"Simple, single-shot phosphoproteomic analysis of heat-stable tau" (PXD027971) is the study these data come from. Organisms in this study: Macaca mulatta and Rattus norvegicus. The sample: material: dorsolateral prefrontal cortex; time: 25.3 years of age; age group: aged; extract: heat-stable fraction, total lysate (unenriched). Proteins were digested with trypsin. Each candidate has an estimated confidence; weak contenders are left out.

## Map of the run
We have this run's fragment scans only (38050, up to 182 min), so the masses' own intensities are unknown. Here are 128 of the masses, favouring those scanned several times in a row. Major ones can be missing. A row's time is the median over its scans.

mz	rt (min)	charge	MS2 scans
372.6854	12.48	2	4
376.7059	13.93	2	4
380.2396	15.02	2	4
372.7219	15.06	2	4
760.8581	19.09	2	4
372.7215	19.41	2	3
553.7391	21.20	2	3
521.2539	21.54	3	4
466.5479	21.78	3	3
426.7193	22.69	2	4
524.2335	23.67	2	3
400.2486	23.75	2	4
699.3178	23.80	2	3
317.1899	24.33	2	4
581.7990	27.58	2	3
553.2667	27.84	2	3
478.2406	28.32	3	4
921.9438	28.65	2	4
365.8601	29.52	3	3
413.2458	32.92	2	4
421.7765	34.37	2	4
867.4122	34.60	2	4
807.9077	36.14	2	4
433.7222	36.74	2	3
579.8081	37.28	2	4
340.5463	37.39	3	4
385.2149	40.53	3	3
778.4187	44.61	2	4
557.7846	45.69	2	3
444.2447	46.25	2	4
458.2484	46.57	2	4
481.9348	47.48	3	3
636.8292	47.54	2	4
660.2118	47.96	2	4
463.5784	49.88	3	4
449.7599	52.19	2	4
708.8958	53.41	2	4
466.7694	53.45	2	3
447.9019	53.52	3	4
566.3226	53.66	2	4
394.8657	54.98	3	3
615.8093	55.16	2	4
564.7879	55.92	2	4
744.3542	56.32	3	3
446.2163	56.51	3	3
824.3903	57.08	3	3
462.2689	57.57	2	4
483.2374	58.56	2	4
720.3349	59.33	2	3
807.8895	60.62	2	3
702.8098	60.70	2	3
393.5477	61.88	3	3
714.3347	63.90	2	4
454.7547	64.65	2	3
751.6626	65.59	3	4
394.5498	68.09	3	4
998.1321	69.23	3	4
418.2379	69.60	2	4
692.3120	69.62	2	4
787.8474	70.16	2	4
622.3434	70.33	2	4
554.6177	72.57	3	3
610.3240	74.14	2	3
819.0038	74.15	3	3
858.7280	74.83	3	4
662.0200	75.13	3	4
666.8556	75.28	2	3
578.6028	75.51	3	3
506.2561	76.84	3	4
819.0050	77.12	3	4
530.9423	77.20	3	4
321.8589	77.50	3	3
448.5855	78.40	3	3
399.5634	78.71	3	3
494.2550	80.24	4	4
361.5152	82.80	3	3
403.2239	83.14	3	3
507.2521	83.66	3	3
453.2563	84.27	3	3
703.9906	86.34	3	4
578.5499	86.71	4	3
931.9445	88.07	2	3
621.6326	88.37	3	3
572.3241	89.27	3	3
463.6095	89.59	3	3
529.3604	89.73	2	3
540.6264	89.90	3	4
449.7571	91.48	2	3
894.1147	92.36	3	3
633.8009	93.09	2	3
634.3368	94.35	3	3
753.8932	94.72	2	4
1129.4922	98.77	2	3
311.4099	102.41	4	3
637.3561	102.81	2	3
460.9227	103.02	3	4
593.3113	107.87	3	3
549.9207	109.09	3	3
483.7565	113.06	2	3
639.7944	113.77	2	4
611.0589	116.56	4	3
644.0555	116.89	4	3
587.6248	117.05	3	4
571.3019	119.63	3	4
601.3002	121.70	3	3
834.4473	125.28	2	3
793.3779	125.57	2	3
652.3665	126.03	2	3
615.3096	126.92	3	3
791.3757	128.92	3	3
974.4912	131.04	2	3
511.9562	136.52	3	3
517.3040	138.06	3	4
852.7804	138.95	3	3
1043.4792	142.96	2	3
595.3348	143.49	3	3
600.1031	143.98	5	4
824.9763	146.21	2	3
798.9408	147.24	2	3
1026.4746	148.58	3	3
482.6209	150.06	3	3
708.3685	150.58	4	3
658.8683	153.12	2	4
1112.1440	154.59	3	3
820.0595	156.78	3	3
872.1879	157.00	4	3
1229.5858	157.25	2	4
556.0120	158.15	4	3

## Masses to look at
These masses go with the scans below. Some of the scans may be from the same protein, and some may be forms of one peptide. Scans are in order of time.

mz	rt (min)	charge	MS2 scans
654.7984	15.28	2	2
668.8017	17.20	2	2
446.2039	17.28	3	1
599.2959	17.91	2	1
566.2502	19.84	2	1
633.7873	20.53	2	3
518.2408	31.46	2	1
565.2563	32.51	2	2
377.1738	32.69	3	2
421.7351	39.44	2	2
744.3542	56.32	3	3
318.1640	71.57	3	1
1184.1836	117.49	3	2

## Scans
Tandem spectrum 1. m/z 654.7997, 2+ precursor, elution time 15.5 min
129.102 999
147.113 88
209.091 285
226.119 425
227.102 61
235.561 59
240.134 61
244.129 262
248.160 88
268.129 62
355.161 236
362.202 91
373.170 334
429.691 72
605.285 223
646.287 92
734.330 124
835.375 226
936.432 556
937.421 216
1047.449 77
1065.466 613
First choice: DKETTENENTK, very strong
Source protein: Secretogranin-1 (CHGB, A0A5F8A667)
Identified fragments:
129.102 999 y1-18
147.113 88 y1
209.091 285 unassigned
226.119 425 b2-18
227.102 61 b2-17
235.561 59 unassigned
240.134 61 unassigned
244.129 262 b2
248.160 88 y2
268.129 62 unassigned
355.161 236 b3-18
362.202 91 y3
373.170 334 b3
429.691 72 unassigned
605.285 223 y5
646.287 92 prec-17^2
734.330 124 y6
835.375 226 y7
936.432 556 y8
937.421 216 unassigned
1047.449 77 y9-18
1065.466 613 y9

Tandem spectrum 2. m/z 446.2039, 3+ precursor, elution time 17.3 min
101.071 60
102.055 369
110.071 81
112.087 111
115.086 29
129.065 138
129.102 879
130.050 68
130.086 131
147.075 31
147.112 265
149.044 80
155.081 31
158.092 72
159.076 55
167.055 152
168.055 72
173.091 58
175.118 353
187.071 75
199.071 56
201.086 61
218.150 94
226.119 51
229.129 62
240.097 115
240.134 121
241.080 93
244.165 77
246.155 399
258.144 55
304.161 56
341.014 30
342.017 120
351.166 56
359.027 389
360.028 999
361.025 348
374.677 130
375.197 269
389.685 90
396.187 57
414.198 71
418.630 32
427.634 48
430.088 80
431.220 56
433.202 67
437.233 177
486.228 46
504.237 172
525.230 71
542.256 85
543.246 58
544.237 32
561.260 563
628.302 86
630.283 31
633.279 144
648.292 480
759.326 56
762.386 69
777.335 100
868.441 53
First choice: EKSSQESGEEAR, very strong
Source protein: Secretogranin-1 (CHGB, A0A5F8A667)
Identified fragments:
101.071 60 imm. Q
102.055 369 a1
110.071 81 unassigned
112.087 111 imm. R-17
115.086 29 unassigned
129.065 138 unassigned
129.102 879 unassigned
130.050 68 unassigned
130.086 131 unassigned
147.075 31 unassigned
147.112 265 unassigned
149.044 80 unassigned
155.081 31 unassigned
158.092 72 y1-17
159.076 55 unassigned
167.055 152 unassigned
168.055 72 unassigned
173.091 58 b3^2
175.118 353 y1
187.071 75 unassigned
199.071 56 unassigned
201.086 61 unassigned
218.150 94 unassigned
226.119 51 unassigned
229.129 62 y2-17
240.097 115 unassigned
240.134 121 b2-18
241.080 93 unassigned
244.165 77 unassigned
246.155 399 y2
258.144 55 b2
304.161 56 unassigned
341.014 30 unassigned
342.017 120 unassigned
351.166 56 unassigned
359.027 389 unassigned
360.028 999 unassigned
361.025 348 unassigned
374.677 130 unassigned
375.197 269 y3
389.685 90 unassigned
396.187 57 unassigned
414.198 71 b4-18
418.630 32 unassigned
427.634 48 unassigned
430.088 80 unassigned
431.220 56 int. KSSQ
433.202 67 unassigned
437.233 177 unassigned
486.228 46 y4-18
504.237 172 y4
525.230 71 unassigned
542.256 85 b5-18
543.246 58 unassigned
544.237 32 y5-17
561.260 563 y5
628.302 86 unassigned
630.283 31 y6-18
633.279 144 unassigned
648.292 480 y6
759.326 56 unassigned
762.386 69 unassigned
777.335 100 y7
868.441 53 unassigned

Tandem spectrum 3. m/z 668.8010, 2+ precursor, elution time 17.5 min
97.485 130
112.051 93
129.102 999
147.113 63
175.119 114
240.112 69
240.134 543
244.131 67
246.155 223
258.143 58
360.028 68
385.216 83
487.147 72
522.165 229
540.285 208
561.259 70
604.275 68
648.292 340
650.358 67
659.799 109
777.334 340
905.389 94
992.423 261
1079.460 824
Same neutral mass as scan 2, at another charge and at about the same time. Recurring here: scan 2's b2, y1, y2, y5, y6 and y7.
First choice: EKSSQESGEEAR, very strong
Source protein: Secretogranin-1 (CHGB, A0A5F8A667)
Identified fragments:
97.485 130 unassigned
112.051 93 unassigned
129.102 999 unassigned
147.113 63 unassigned
175.119 114 y1
240.112 69 unassigned
240.134 543 b2-18
244.131 67 unassigned
246.155 223 y2
258.143 58 b2
360.028 68 unassigned
385.216 83 unassigned
487.147 72 unassigned
522.165 229 unassigned
540.285 208 unassigned
561.259 70 y5
604.275 68 y11^2
648.292 340 y6
650.358 67 unassigned
659.799 109 prec-18^2
777.334 340 y7
905.389 94 y8
992.423 261 y9
1079.460 824 y10

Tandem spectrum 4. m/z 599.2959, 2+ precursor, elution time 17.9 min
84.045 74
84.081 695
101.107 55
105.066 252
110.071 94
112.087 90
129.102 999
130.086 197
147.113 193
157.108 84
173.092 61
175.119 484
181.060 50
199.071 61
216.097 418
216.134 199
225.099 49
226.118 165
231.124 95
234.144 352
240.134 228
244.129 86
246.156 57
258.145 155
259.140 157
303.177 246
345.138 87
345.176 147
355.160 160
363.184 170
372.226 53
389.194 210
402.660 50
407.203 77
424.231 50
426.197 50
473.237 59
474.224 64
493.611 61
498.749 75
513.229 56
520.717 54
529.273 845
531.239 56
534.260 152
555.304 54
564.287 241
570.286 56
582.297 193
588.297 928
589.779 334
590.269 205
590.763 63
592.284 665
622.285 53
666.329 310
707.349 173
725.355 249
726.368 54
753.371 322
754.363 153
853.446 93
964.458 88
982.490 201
First choice: SQEKHPQESK, very strong
Source protein: Secretogranin-1 (CHGB, A0A5F8A667)
Identified fragments:
84.045 74 imm. E-18
84.081 695 imm. K-17
101.107 55 imm. K
105.066 252 unassigned
110.071 94 imm. H
112.087 90 unassigned
129.102 999 y1-18
130.086 197 y1-17
147.113 193 y1
157.108 84 unassigned
173.092 61 unassigned
175.119 484 unassigned
181.060 50 unassigned
199.071 61 b2-17
216.097 418 b2
216.134 199 y2-18
225.099 49 unassigned
226.118 165 unassigned
231.124 95 unassigned
234.144 352 y2
240.134 228 unassigned
244.129 86 unassigned
246.156 57 unassigned
258.145 155 unassigned
259.140 157 unassigned
303.177 246 unassigned
345.138 87 b3
345.176 147 y3-18
355.160 160 int. PQE
363.184 170 y3
372.226 53 unassigned
389.194 210 unassigned
402.660 50 unassigned
407.203 77 unassigned
424.231 50 unassigned
426.197 50 unassigned
473.237 59 b4
474.224 64 y4-17
493.611 61 unassigned
498.749 75 unassigned
513.229 56 unassigned
520.717 54 unassigned
529.273 845 unassigned
531.239 56 unassigned
534.260 152 unassigned
555.304 54 unassigned
564.287 241 unassigned
570.286 56 y5-18
582.297 193 unassigned
588.297 928 y5
589.779 334 unassigned
590.269 205 unassigned
590.763 63 unassigned
592.284 665 b5-18
622.285 53 unassigned
666.329 310 unassigned
707.349 173 b6
725.355 249 y6
726.368 54 unassigned
753.371 322 unassigned
754.363 153 unassigned
853.446 93 y7
964.458 88 b8
982.490 201 y8

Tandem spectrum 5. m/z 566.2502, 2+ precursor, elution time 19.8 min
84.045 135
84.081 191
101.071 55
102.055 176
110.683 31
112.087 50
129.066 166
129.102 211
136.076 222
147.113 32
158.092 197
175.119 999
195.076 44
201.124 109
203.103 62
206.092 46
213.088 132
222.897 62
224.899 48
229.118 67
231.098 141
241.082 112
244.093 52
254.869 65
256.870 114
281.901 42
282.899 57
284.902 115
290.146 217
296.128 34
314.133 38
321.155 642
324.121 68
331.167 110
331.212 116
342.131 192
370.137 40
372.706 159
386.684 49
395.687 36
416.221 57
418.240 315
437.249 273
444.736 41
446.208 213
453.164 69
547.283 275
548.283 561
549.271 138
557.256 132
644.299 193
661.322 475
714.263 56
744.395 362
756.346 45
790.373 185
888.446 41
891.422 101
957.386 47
First choice: [Gln->pyro-Glu]-QETENEKDR, very strong
Source protein: Secretogranin-1 (CHGB, A0A5F8A667)
Identified fragments:
84.045 135 a1
84.081 191 imm. K-17
101.071 55 imm. Q
102.055 176 imm. E
110.683 31 unassigned
112.087 50 imm. R-17
129.066 166 unassigned
129.102 211 unassigned
136.076 222 unassigned
147.113 32 unassigned
158.092 197 y1-17
175.119 999 y1
195.076 44 unassigned
201.124 109 unassigned
203.103 62 int. ET-28
206.092 46 unassigned
213.088 132 a2
222.897 62 unassigned
224.899 48 unassigned
229.118 67 unassigned
231.098 141 int. ET
241.082 112 b2
244.093 52 int. EN
254.869 65 unassigned
256.870 114 unassigned
281.901 42 unassigned
282.899 57 unassigned
284.902 115 unassigned
290.146 217 y2
296.128 34 unassigned
314.133 38 a3
321.155 642 unassigned
324.121 68 b3-18
331.167 110 y5^2
331.212 116 unassigned
342.131 192 b3
370.137 40 unassigned
372.706 159 unassigned
386.684 49 y6-18^2
395.687 36 y6^2
416.221 57 unassigned
418.240 315 y3
437.249 273 unassigned
444.736 41 unassigned
446.208 213 y7^2
453.164 69 b4-18
547.283 275 y4
548.283 561 unassigned
549.271 138 unassigned
557.256 132 unassigned
644.299 193 y5-17
661.322 475 y5
714.263 56 b6
744.395 362 unassigned
756.346 45 unassigned
790.373 185 y6
888.446 41 unassigned
891.422 101 y7
957.386 47 b8

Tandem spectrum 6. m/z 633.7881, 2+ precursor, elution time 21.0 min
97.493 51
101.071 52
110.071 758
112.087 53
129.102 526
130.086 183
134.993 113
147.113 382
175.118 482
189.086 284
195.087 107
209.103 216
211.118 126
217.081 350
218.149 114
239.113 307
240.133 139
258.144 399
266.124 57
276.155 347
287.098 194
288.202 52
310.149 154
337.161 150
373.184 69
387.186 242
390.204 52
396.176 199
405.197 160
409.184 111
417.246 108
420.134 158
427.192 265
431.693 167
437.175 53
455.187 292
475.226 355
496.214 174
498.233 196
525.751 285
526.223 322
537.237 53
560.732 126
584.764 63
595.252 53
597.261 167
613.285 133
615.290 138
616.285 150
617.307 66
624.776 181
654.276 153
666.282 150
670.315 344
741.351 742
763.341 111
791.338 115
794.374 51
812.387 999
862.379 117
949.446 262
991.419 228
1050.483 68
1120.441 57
First choice: SETHAAGHAEEK, very strong
Source protein: Secretogranin-1 (CHGB, A0A5F8A667)
Identified fragments:
97.493 51 unassigned
101.071 52 unassigned
110.071 758 imm. H
112.087 53 unassigned
129.102 526 y1-18
130.086 183 y1-17
134.993 113 unassigned
147.113 382 y1
175.118 482 unassigned
189.086 284 a2
195.087 107 int. GH
209.103 216 int. HA
211.118 126 int. TH-28
217.081 350 b2
218.149 114 unassigned
239.113 307 int. TH
240.133 139 unassigned
258.144 399 y2-18
266.124 57 int. AGH
276.155 347 y2
287.098 194 unassigned
288.202 52 unassigned
310.149 154 int. THA
337.161 150 int. HAAG
373.184 69 unassigned
387.186 242 y3-18
390.204 52 unassigned
396.176 199 b8^2
405.197 160 y3
409.184 111 unassigned
417.246 108 unassigned
420.134 158 unassigned
427.192 265 a4
431.693 167 b9^2
437.175 53 b4-18
455.187 292 b4
475.226 355 y9^2
496.214 174 b10^2
498.233 196 unassigned
525.751 285 y10^2
526.223 322 b5
537.237 53 unassigned
560.732 126 b11^2
584.764 63 unassigned
595.252 53 unassigned
597.261 167 b6
613.285 133 unassigned
615.290 138 unassigned
616.285 150 unassigned
617.307 66 unassigned
624.776 181 prec-18^2
654.276 153 b7
666.282 150 unassigned
670.315 344 y6
741.351 742 y7
763.341 111 a8
791.338 115 b8
794.374 51 y8-18
812.387 999 y8
862.379 117 b9
949.446 262 y9
991.419 228 b10
1050.483 68 unassigned
1120.441 57 unassigned

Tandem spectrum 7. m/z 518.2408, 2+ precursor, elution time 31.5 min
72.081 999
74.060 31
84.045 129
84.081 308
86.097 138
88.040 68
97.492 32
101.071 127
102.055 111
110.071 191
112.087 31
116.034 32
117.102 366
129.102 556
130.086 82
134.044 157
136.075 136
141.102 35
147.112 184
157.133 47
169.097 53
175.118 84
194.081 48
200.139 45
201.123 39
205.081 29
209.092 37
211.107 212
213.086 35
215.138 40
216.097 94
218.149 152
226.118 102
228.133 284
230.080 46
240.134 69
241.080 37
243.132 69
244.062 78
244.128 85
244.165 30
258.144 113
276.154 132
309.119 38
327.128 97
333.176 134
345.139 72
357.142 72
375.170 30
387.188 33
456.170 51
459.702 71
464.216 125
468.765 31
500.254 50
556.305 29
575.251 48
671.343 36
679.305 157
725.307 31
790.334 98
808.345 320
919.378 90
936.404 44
First choice: VQESQMDKA, very strong
Source protein: Secretogranin-1 (CHGB, A0A5F8A667)
Identified fragments:
72.081 999 imm. V
74.060 31 unassigned
84.045 129 imm. E-18
84.081 308 imm. K-17
86.097 138 unassigned
88.040 68 imm. D
97.492 32 unassigned
101.071 127 imm. Q
102.055 111 imm. E
110.071 191 unassigned
112.087 31 unassigned
116.034 32 unassigned
117.102 366 unassigned
129.102 556 unassigned
130.086 82 unassigned
134.044 157 unassigned
136.075 136 unassigned
141.102 35 unassigned
147.112 184 unassigned
157.133 47 unassigned
169.097 53 unassigned
175.118 84 unassigned
194.081 48 unassigned
200.139 45 a2
201.123 39 y2-17
205.081 29 unassigned
209.092 37 unassigned
211.107 212 b2-17
213.086 35 unassigned
215.138 40 unassigned
216.097 94 unassigned
218.149 152 y2
226.118 102 unassigned
228.133 284 b2
230.080 46 unassigned
240.134 69 unassigned
241.080 37 unassigned
243.132 69 unassigned
244.062 78 unassigned
244.128 85 unassigned
244.165 30 unassigned
258.144 113 unassigned
276.154 132 unassigned
309.119 38 unassigned
327.128 97 int. QES-18
333.176 134 y3
345.139 72 int. QES
357.142 72 unassigned
375.170 30 int. MDK
387.188 33 unassigned
456.170 51 unassigned
459.702 71 y8-18^2
464.216 125 y4
468.765 31 unassigned
500.254 50 unassigned
556.305 29 unassigned
575.251 48 y5-17
671.343 36 unassigned
679.305 157 y6
725.307 31 unassigned
790.334 98 y7-18
808.345 320 y7
919.378 90 y8-17
936.404 44 y8

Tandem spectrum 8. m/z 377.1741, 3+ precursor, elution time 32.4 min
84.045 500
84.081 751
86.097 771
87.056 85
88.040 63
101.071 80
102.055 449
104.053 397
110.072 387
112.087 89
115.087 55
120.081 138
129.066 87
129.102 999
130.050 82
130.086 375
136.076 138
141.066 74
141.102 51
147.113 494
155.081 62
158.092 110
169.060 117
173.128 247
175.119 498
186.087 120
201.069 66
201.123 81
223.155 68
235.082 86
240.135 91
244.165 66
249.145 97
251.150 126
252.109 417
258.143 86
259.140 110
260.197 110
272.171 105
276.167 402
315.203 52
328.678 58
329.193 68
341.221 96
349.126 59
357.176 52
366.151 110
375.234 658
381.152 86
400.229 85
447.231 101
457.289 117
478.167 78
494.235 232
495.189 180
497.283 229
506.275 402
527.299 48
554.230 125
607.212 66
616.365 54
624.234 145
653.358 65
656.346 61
First choice: NHNEEMVTR, very strong
Source protein: Secretogranin-1 (CHGB, A0A5F8A667)
Identified fragments:
84.045 500 imm. E-18
84.081 751 unassigned
86.097 771 unassigned
87.056 85 a1
88.040 63 unassigned
101.071 80 unassigned
102.055 449 imm. E
104.053 397 imm. M
110.072 387 imm. H
112.087 89 imm. R-17
115.087 55 unassigned
120.081 138 unassigned
129.066 87 unassigned
129.102 999 unassigned
130.050 82 unassigned
130.086 375 unassigned
136.076 138 unassigned
141.066 74 unassigned
141.102 51 unassigned
147.113 494 unassigned
155.081 62 unassigned
158.092 110 y1-17
169.060 117 unassigned
173.128 247 unassigned
175.119 498 y1
186.087 120 unassigned
201.069 66 unassigned
201.123 81 unassigned
223.155 68 unassigned
235.082 86 b2-17
240.135 91 unassigned
244.165 66 unassigned
249.145 97 unassigned
251.150 126 unassigned
252.109 417 b2
258.143 86 unassigned
259.140 110 y2-17
260.197 110 unassigned
272.171 105 unassigned
276.167 402 y2
315.203 52 unassigned
328.678 58 unassigned
329.193 68 unassigned
341.221 96 unassigned
349.126 59 b3-17
357.176 52 unassigned
366.151 110 b3
375.234 658 y3
381.152 86 int. HNE
400.229 85 unassigned
447.231 101 unassigned
457.289 117 unassigned
478.167 78 b4-17
494.235 232 unassigned
495.189 180 b4
497.283 229 unassigned
506.275 402 y4
527.299 48 unassigned
554.230 125 unassigned
607.212 66 b5-17
616.365 54 unassigned
624.234 145 b5
653.358 65 unassigned
656.346 61 unassigned

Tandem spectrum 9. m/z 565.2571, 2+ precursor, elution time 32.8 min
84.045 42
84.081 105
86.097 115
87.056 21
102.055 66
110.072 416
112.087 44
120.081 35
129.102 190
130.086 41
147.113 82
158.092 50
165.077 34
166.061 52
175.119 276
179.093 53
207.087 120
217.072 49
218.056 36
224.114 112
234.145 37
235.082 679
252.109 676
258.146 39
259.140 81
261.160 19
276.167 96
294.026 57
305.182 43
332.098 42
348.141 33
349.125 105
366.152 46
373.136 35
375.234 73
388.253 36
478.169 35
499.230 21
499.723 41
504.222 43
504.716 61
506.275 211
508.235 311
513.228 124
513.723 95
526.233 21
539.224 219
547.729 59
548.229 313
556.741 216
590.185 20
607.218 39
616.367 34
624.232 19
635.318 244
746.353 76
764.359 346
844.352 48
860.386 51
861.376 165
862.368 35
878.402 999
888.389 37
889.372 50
The same neutral mass as scan 8, in a different charge state and at about the same time. Shared peaks include that scan's b2, b3, b5, y1, y2, y3 and y4.
First choice: NHNEEMVTR, very strong
Source protein: Secretogranin-1 (CHGB, A0A5F8A667)
Identified fragments:
84.045 42 imm. E-18
84.081 105 unassigned
86.097 115 unassigned
87.056 21 a1
102.055 66 imm. E
110.072 416 imm. H
112.087 44 imm. R-17
120.081 35 unassigned
129.102 190 unassigned
130.086 41 unassigned
147.113 82 unassigned
158.092 50 y1-17
165.077 34 unassigned
166.061 52 unassigned
175.119 276 y1
179.093 53 unassigned
207.087 120 unassigned
217.072 49 unassigned
218.056 36 unassigned
224.114 112 a2
234.145 37 unassigned
235.082 679 b2-17
252.109 676 b2
258.146 39 unassigned
259.140 81 y2-17
261.160 19 unassigned
276.167 96 y2
294.026 57 unassigned
305.182 43 unassigned
332.098 42 unassigned
348.141 33 b3-18
349.125 105 b3-17
366.152 46 b3
373.136 35 int. NEE
375.234 73 y3
388.253 36 unassigned
478.169 35 b4-17
499.230 21 y8-18^2
499.723 41 y8-17^2
504.222 43 unassigned
504.716 61 unassigned
506.275 211 y4
508.235 311 y8^2
513.228 124 unassigned
513.723 95 unassigned
526.233 21 unassigned
539.224 219 unassigned
547.729 59 unassigned
548.229 313 unassigned
556.741 216 prec-17^2
590.185 20 unassigned
607.218 39 unassigned
616.367 34 unassigned
624.232 19 b5
635.318 244 y5
746.353 76 y6-18
764.359 346 y6
844.352 48 unassigned
860.386 51 y7-18
861.376 165 y7-17
862.368 35 unassigned
878.402 999 y7
888.389 37 unassigned
889.372 50 unassigned

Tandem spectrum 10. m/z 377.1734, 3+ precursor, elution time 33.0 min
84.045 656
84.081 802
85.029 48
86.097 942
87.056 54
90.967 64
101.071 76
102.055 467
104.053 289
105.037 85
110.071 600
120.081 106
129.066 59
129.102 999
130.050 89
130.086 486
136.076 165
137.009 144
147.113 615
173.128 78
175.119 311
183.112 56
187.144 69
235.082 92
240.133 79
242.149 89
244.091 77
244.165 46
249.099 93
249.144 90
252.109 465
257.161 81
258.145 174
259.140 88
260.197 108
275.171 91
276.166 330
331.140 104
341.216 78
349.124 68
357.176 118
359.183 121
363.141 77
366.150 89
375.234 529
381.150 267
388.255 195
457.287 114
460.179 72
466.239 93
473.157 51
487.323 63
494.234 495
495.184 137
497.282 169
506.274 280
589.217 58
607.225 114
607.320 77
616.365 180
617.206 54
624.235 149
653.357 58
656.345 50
Same neutral mass as scan 9, in a different charge state and at about the same time. Shared peaks include that scan's b2, b3, b5, y1, y2, y3 and y4.
First choice: NHNEEMVTR, very strong
Source protein: Secretogranin-1 (CHGB, A0A5F8A667)
Identified fragments:
84.045 656 imm. E-18
84.081 802 unassigned
85.029 48 unassigned
86.097 942 unassigned
87.056 54 a1
90.967 64 unassigned
101.071 76 unassigned
102.055 467 imm. E
104.053 289 imm. M
105.037 85 unassigned
110.071 600 imm. H
120.081 106 unassigned
129.066 59 unassigned
129.102 999 unassigned
130.050 89 unassigned
130.086 486 unassigned
136.076 165 unassigned
137.009 144 unassigned
147.113 615 unassigned
173.128 78 unassigned
175.119 311 y1
183.112 56 unassigned
187.144 69 unassigned
235.082 92 b2-17
240.133 79 unassigned
242.149 89 unassigned
244.091 77 unassigned
244.165 46 unassigned
249.099 93 unassigned
249.144 90 unassigned
252.109 465 b2
257.161 81 unassigned
258.145 174 unassigned
259.140 88 y2-17
260.197 108 unassigned
275.171 91 unassigned
276.166 330 y2
331.140 104 unassigned
341.216 78 unassigned
349.124 68 b3-17
357.176 118 unassigned
359.183 121 unassigned
363.141 77 int. HNE-18
366.150 89 b3
375.234 529 y3
381.150 267 int. HNE
388.255 195 unassigned
457.287 114 unassigned
460.179 72 unassigned
466.239 93 unassigned
473.157 51 unassigned
487.323 63 unassigned
494.234 495 unassigned
495.184 137 unassigned
497.282 169 unassigned
506.274 280 y4
589.217 58 unassigned
607.225 114 unassigned
607.320 77 unassigned
616.365 180 unassigned
617.206 54 unassigned
624.235 149 b5
653.357 58 unassigned
656.345 50 unassigned

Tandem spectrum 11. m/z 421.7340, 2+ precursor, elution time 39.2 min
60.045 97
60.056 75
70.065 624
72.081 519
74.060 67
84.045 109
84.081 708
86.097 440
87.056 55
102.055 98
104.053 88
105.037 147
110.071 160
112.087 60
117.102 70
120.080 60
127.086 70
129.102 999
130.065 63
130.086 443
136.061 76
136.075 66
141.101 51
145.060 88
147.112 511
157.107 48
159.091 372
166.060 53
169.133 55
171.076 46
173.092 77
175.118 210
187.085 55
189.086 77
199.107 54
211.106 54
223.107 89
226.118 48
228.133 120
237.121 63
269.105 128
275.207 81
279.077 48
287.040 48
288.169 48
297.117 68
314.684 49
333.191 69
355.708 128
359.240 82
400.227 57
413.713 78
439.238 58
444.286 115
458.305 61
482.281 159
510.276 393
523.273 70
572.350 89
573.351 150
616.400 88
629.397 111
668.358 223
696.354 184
First choice: RPQGAWK, strong
Source protein: Secretogranin-1 (CHGB, A0A5F8A667)
Identified fragments:
60.045 97 unassigned
60.056 75 unassigned
70.065 624 imm. P
72.081 519 unassigned
74.060 67 unassigned
84.045 109 imm. Q-17
84.081 708 imm. K-17
86.097 440 unassigned
87.056 55 unassigned
102.055 98 unassigned
104.053 88 unassigned
105.037 147 unassigned
110.071 160 unassigned
112.087 60 imm. R-17
117.102 70 unassigned
120.080 60 unassigned
127.086 70 unassigned
129.102 999 y1-18
130.065 63 unassigned
130.086 443 y1-17
136.061 76 unassigned
136.075 66 unassigned
141.101 51 unassigned
145.060 88 unassigned
147.112 511 y1
157.107 48 unassigned
159.091 372 imm. W
166.060 53 unassigned
169.133 55 unassigned
171.076 46 unassigned
173.092 77 unassigned
175.118 210 unassigned
187.085 55 unassigned
189.086 77 unassigned
199.107 54 unassigned
211.106 54 unassigned
223.107 89 unassigned
226.118 48 unassigned
228.133 120 unassigned
237.121 63 unassigned
269.105 128 unassigned
275.207 81 unassigned
279.077 48 unassigned
287.040 48 unassigned
288.169 48 unassigned
297.117 68 unassigned
314.684 49 unassigned
333.191 69 y2
355.708 128 unassigned
359.240 82 unassigned
400.227 57 unassigned
413.713 78 unassigned
439.238 58 b4
444.286 115 unassigned
458.305 61 unassigned
482.281 159 a5
510.276 393 b5
523.273 70 unassigned
572.350 89 unassigned
573.351 150 unassigned
616.400 88 unassigned
629.397 111 unassigned
668.358 223 a6
696.354 184 b6

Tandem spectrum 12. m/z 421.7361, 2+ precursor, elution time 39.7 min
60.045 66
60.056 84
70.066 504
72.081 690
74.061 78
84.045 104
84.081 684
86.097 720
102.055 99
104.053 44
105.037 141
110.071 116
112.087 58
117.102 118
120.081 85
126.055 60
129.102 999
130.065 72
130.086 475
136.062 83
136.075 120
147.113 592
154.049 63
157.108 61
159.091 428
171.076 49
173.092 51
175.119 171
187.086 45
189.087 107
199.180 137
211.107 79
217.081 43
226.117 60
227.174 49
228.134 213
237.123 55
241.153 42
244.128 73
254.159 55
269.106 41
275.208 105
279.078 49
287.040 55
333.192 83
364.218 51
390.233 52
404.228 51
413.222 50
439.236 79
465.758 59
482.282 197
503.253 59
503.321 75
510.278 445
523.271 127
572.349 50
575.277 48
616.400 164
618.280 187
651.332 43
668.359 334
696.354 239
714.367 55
Same precursor as scan 11. The peaks in common include that scan's b4, b5, b6, y1 and y2.
First choice: RPQGAWK, strong
Source protein: Secretogranin-1 (CHGB, A0A5F8A667)
Identified fragments:
60.045 66 unassigned
60.056 84 unassigned
70.066 504 imm. P
72.081 690 unassigned
74.061 78 unassigned
84.045 104 imm. Q-17
84.081 684 imm. K-17
86.097 720 unassigned
102.055 99 unassigned
104.053 44 unassigned
105.037 141 unassigned
110.071 116 unassigned
112.087 58 imm. R-17
117.102 118 unassigned
120.081 85 unassigned
126.055 60 unassigned
129.102 999 y1-18
130.065 72 unassigned
130.086 475 y1-17
136.062 83 unassigned
136.075 120 unassigned
147.113 592 y1
154.049 63 unassigned
157.108 61 unassigned
159.091 428 imm. W
171.076 49 unassigned
173.092 51 unassigned
175.119 171 unassigned
187.086 45 unassigned
189.087 107 unassigned
199.180 137 unassigned
211.107 79 unassigned
217.081 43 unassigned
226.117 60 unassigned
227.174 49 unassigned
228.134 213 unassigned
237.123 55 unassigned
241.153 42 unassigned
244.128 73 unassigned
254.159 55 b2
269.106 41 unassigned
275.208 105 unassigned
279.078 49 unassigned
287.040 55 unassigned
333.192 83 y2
364.218 51 unassigned
390.233 52 unassigned
404.228 51 y3
413.222 50 prec-17^2
439.236 79 b4
465.758 59 unassigned
482.282 197 a5
503.253 59 unassigned
503.321 75 unassigned
510.278 445 b5
523.271 127 unassigned
572.349 50 unassigned
575.277 48 unassigned
616.400 164 unassigned
618.280 187 unassigned
651.332 43 unassigned
668.359 334 a6
696.354 239 b6
714.367 55 unassigned

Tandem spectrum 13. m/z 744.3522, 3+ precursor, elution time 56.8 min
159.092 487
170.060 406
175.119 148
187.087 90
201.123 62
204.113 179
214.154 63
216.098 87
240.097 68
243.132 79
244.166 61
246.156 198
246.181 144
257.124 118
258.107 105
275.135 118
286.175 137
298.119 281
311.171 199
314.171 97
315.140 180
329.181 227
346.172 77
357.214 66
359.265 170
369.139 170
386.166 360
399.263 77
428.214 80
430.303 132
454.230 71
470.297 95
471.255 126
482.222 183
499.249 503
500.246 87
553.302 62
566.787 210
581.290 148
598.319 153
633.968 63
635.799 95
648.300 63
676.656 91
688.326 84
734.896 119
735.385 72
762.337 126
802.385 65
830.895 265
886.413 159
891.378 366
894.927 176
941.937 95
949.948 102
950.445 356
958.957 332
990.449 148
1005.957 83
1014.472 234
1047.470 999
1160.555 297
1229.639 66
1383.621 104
First choice: WQQQGDLQDTKENREEAR, strong
Source protein: Secretogranin-1 (CHGB, A0A5F8A667)
Identified fragments:
159.092 487 imm. W
170.060 406 unassigned
175.119 148 y1
187.087 90 unassigned
201.123 62 unassigned
204.113 179 unassigned
214.154 63 unassigned
216.098 87 unassigned
240.097 68 unassigned
243.132 79 unassigned
244.166 61 unassigned
246.156 198 y2
246.181 144 unassigned
257.124 118 unassigned
258.107 105 unassigned
275.135 118 unassigned
286.175 137 unassigned
298.119 281 b2-17
311.171 199 unassigned
314.171 97 unassigned
315.140 180 b2
329.181 227 unassigned
346.172 77 unassigned
357.214 66 unassigned
359.265 170 unassigned
369.139 170 unassigned
386.166 360 unassigned
399.263 77 unassigned
428.214 80 unassigned
430.303 132 unassigned
454.230 71 unassigned
470.297 95 unassigned
471.255 126 unassigned
482.222 183 unassigned
499.249 503 unassigned
500.246 87 unassigned
553.302 62 unassigned
566.787 210 y9^2
581.290 148 unassigned
598.319 153 unassigned
633.968 63 unassigned
635.799 95 unassigned
648.300 63 unassigned
676.656 91 unassigned
688.326 84 y11^2
734.896 119 unassigned
735.385 72 unassigned
762.337 126 unassigned
802.385 65 y13^2
830.895 265 y14^2
886.413 159 unassigned
891.378 366 unassigned
894.927 176 y15^2
941.937 95 unassigned
949.948 102 y16-18^2
950.445 356 y16-17^2
958.957 332 y16^2
990.449 148 unassigned
1005.957 83 unassigned
1014.472 234 y17-17^2
1047.470 999 unassigned
1160.555 297 unassigned
1229.639 66 unassigned
1383.621 104 unassigned

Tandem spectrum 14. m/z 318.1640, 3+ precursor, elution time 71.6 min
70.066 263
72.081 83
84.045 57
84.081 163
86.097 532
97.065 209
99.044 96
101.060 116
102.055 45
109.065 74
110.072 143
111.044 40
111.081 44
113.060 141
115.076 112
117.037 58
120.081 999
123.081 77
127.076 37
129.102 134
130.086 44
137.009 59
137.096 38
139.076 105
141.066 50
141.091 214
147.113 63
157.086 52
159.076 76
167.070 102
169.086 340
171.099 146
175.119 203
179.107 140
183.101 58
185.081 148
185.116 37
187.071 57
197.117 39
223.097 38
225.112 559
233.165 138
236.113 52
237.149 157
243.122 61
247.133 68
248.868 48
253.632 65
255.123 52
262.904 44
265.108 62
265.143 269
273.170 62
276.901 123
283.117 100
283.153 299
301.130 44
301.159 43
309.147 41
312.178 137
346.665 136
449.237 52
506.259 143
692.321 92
First choice: FLGEGHHR, very strong
Source protein: Secretogranin-1 (CHGB, A0A5F8A667)
Identified fragments:
70.066 263 unassigned
72.081 83 unassigned
84.045 57 imm. E-18
84.081 163 unassigned
86.097 532 imm. L/I
97.065 209 unassigned
99.044 96 unassigned
101.060 116 unassigned
102.055 45 imm. E
109.065 74 unassigned
110.072 143 imm. H
111.044 40 unassigned
111.081 44 unassigned
113.060 141 unassigned
115.076 112 unassigned
117.037 58 unassigned
120.081 999 imm. F
123.081 77 unassigned
127.076 37 unassigned
129.102 134 unassigned
130.086 44 unassigned
137.009 59 unassigned
137.096 38 unassigned
139.076 105 unassigned
141.066 50 unassigned
141.091 214 unassigned
147.113 63 unassigned
157.086 52 unassigned
159.076 76 unassigned
167.070 102 unassigned
169.086 340 unassigned
171.099 146 unassigned
175.119 203 y1
179.107 140 unassigned
183.101 58 unassigned
185.081 148 unassigned
185.116 37 unassigned
187.071 57 unassigned
197.117 39 unassigned
223.097 38 unassigned
225.112 559 unassigned
233.165 138 a2
236.113 52 unassigned
237.149 157 unassigned
243.122 61 unassigned
247.133 68 unassigned
248.868 48 unassigned
253.632 65 y4^2
255.123 52 unassigned
262.904 44 unassigned
265.108 62 unassigned
265.143 269 unassigned
273.170 62 unassigned
276.901 123 unassigned
283.117 100 unassigned
283.153 299 unassigned
301.130 44 unassigned
301.159 43 unassigned
309.147 41 y5-18^2
312.178 137 y2
346.665 136 y6^2
449.237 52 y3
506.259 143 y4
692.321 92 y6

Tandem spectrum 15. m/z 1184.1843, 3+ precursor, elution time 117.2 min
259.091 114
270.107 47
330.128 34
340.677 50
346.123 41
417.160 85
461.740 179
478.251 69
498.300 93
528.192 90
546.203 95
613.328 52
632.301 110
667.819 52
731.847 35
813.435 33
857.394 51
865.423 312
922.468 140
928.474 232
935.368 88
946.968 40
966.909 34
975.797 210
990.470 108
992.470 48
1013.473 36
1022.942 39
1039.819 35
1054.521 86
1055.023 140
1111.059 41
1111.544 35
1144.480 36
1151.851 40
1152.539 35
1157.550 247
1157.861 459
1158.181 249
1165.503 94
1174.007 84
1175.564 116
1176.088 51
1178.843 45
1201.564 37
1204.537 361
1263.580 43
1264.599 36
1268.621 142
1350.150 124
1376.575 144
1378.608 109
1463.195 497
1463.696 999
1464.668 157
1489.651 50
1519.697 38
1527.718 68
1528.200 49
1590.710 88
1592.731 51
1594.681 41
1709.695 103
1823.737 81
First choice: AS[Phospho]EEEPEYGEEIKSYPGIQAPEDLEGERYR, very strong
Source protein: Secretogranin-1 (CHGB, A0A5F8A667)
Identified fragments:
259.091 114 unassigned
270.107 47 b3-98
330.128 34 unassigned
340.677 50 y5^2
346.123 41 unassigned
417.160 85 unassigned
461.740 179 y7^2
478.251 69 unassigned
498.300 93 unassigned
528.192 90 b5-98
546.203 95 unassigned
613.328 52 unassigned
632.301 110 y10^2
667.819 52 y11^2
731.847 35 y12^2
813.435 33 unassigned
857.394 51 unassigned
865.423 312 y15^2
922.468 140 y7
928.474 232 unassigned
935.368 88 unassigned
946.968 40 y16^2
966.909 34 unassigned
975.797 210 unassigned
990.470 108 y17^2
992.470 48 unassigned
1013.473 36 unassigned
1022.942 39 unassigned
1039.819 35 unassigned
1054.521 86 y18^2
1055.023 140 y18^2 M+1
1111.059 41 y19^2
1111.544 35 unassigned
1144.480 36 b20^2
1151.851 40 unassigned
1152.539 35 unassigned
1157.550 247 unassigned
1157.861 459 unassigned
1158.181 249 unassigned
1165.503 94 unassigned
1174.007 84 unassigned
1175.564 116 unassigned
1176.088 51 unassigned
1178.843 45 unassigned
1201.564 37 unassigned
1204.537 361 unassigned
1263.580 43 y10
1264.599 36 unassigned
1268.621 142 y22^2
1350.150 124 y23^2
1376.575 144 unassigned
1378.608 109 unassigned
1463.195 497 y25^2
1463.696 999 y25^2 M+1
1464.668 157 unassigned
1489.651 50 unassigned
1519.697 38 unassigned
1527.718 68 y26^2
1528.200 49 unassigned
1590.710 88 unassigned
1592.731 51 unassigned
1594.681 41 unassigned
1709.695 103 unassigned
1823.737 81 unassigned

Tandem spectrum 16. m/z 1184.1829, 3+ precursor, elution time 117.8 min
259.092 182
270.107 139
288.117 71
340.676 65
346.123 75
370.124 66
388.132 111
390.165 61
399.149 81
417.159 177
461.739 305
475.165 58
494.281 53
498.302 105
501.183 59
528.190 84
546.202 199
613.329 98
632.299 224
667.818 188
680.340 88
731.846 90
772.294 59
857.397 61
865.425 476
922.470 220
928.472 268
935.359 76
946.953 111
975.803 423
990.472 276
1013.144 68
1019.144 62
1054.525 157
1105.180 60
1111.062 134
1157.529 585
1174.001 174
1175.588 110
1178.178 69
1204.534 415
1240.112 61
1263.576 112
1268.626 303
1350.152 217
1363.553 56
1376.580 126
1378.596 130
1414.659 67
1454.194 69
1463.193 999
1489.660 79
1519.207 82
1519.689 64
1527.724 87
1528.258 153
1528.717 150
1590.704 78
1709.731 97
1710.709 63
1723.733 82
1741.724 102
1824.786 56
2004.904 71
The same precursor as scan 15. Recurring here: scan 15's y16^2, y17^2, y18^2, y19^2, y22^2, y23^2, y25^2 and y26^2.
First choice: AS[Phospho]EEEPEYGEEIKSYPGIQAPEDLEGERYR, strong
Source protein: Secretogranin-1 (CHGB, A0A5F8A667)
Identified fragments:
259.092 182 int. EE
270.107 139 b3-98
288.117 71 unassigned
340.676 65 y5^2
346.123 75 unassigned
370.124 66 int. EEE-18
388.132 111 int. EEE
390.165 61 int. PEY
399.149 81 b4-98
417.159 177 unassigned
461.739 305 y7^2
475.165 58 unassigned
494.281 53 y3
498.302 105 unassigned
501.183 59 unassigned
528.190 84 b5-98
546.202 199 unassigned
613.329 98 unassigned
632.299 224 y10^2
667.818 188 y11^2
680.340 88 y5
731.846 90 y12^2
772.294 59 unassigned
857.397 61 unassigned
865.425 476 y15^2
922.470 220 y7
928.472 268 unassigned
935.359 76 unassigned
946.953 111 y16^2
975.803 423 unassigned
990.472 276 y17^2
1013.144 68 unassigned
1019.144 62 unassigned
1054.525 157 y18^2
1105.180 60 unassigned
1111.062 134 y19^2
1157.529 585 unassigned
1174.001 174 unassigned
1175.588 110 y20^2
1178.178 69 prec-18^3
1204.534 415 unassigned
1240.112 61 y21^2
1263.576 112 y10
1268.626 303 y22^2
1350.152 217 y23^2
1363.553 56 unassigned
1376.580 126 unassigned
1378.596 130 unassigned
1414.659 67 y24^2
1454.194 69 y25-18^2
1463.193 999 y25^2
1489.660 79 unassigned
1519.207 82 y26-17^2
1519.689 64 unassigned
1527.724 87 y26^2
1528.258 153 unassigned
1528.717 150 unassigned
1590.704 78 unassigned
1709.731 97 unassigned
1710.709 63 unassigned
1723.733 82 b15-98
1741.724 102 unassigned
1824.786 56 unassigned
2004.904 71 unassigned

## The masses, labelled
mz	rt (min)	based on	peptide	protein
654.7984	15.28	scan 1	DKETTENENTK	CHGB
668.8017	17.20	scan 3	EKSSQESGEEAR	CHGB
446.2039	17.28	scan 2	EKSSQESGEEAR	CHGB
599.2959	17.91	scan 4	SQEKHPQESK	CHGB
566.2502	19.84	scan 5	[Gln->pyro-Glu]-QETENEKDR	CHGB
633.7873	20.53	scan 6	SETHAAGHAEEK	CHGB
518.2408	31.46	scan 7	VQESQMDKA	CHGB
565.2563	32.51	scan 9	NHNEEMVTR	CHGB
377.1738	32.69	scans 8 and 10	NHNEEMVTR	CHGB
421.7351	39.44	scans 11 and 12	RPQGAWK	CHGB
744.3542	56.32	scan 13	WQQQGDLQDTKENREEAR	CHGB
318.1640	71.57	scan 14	FLGEGHHR	CHGB
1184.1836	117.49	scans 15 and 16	AS[Phospho]EEEPEYGEEIKSYPGIQAPEDLEGERYR	CHGB

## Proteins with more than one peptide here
- Scans 1, 2, 3, 4, 5, 6, 7, 8, 9, 10, 11, 12, 13, 14, 15 and 16: 11 peptides of Secretogranin-1 (CHGB, A0A5F8A667). These scans cover residues 80-88, 123-133, 270-281, 286-307, 387-416, 493-509, 512-518, 536-553 and 687-695 of its 730 residues.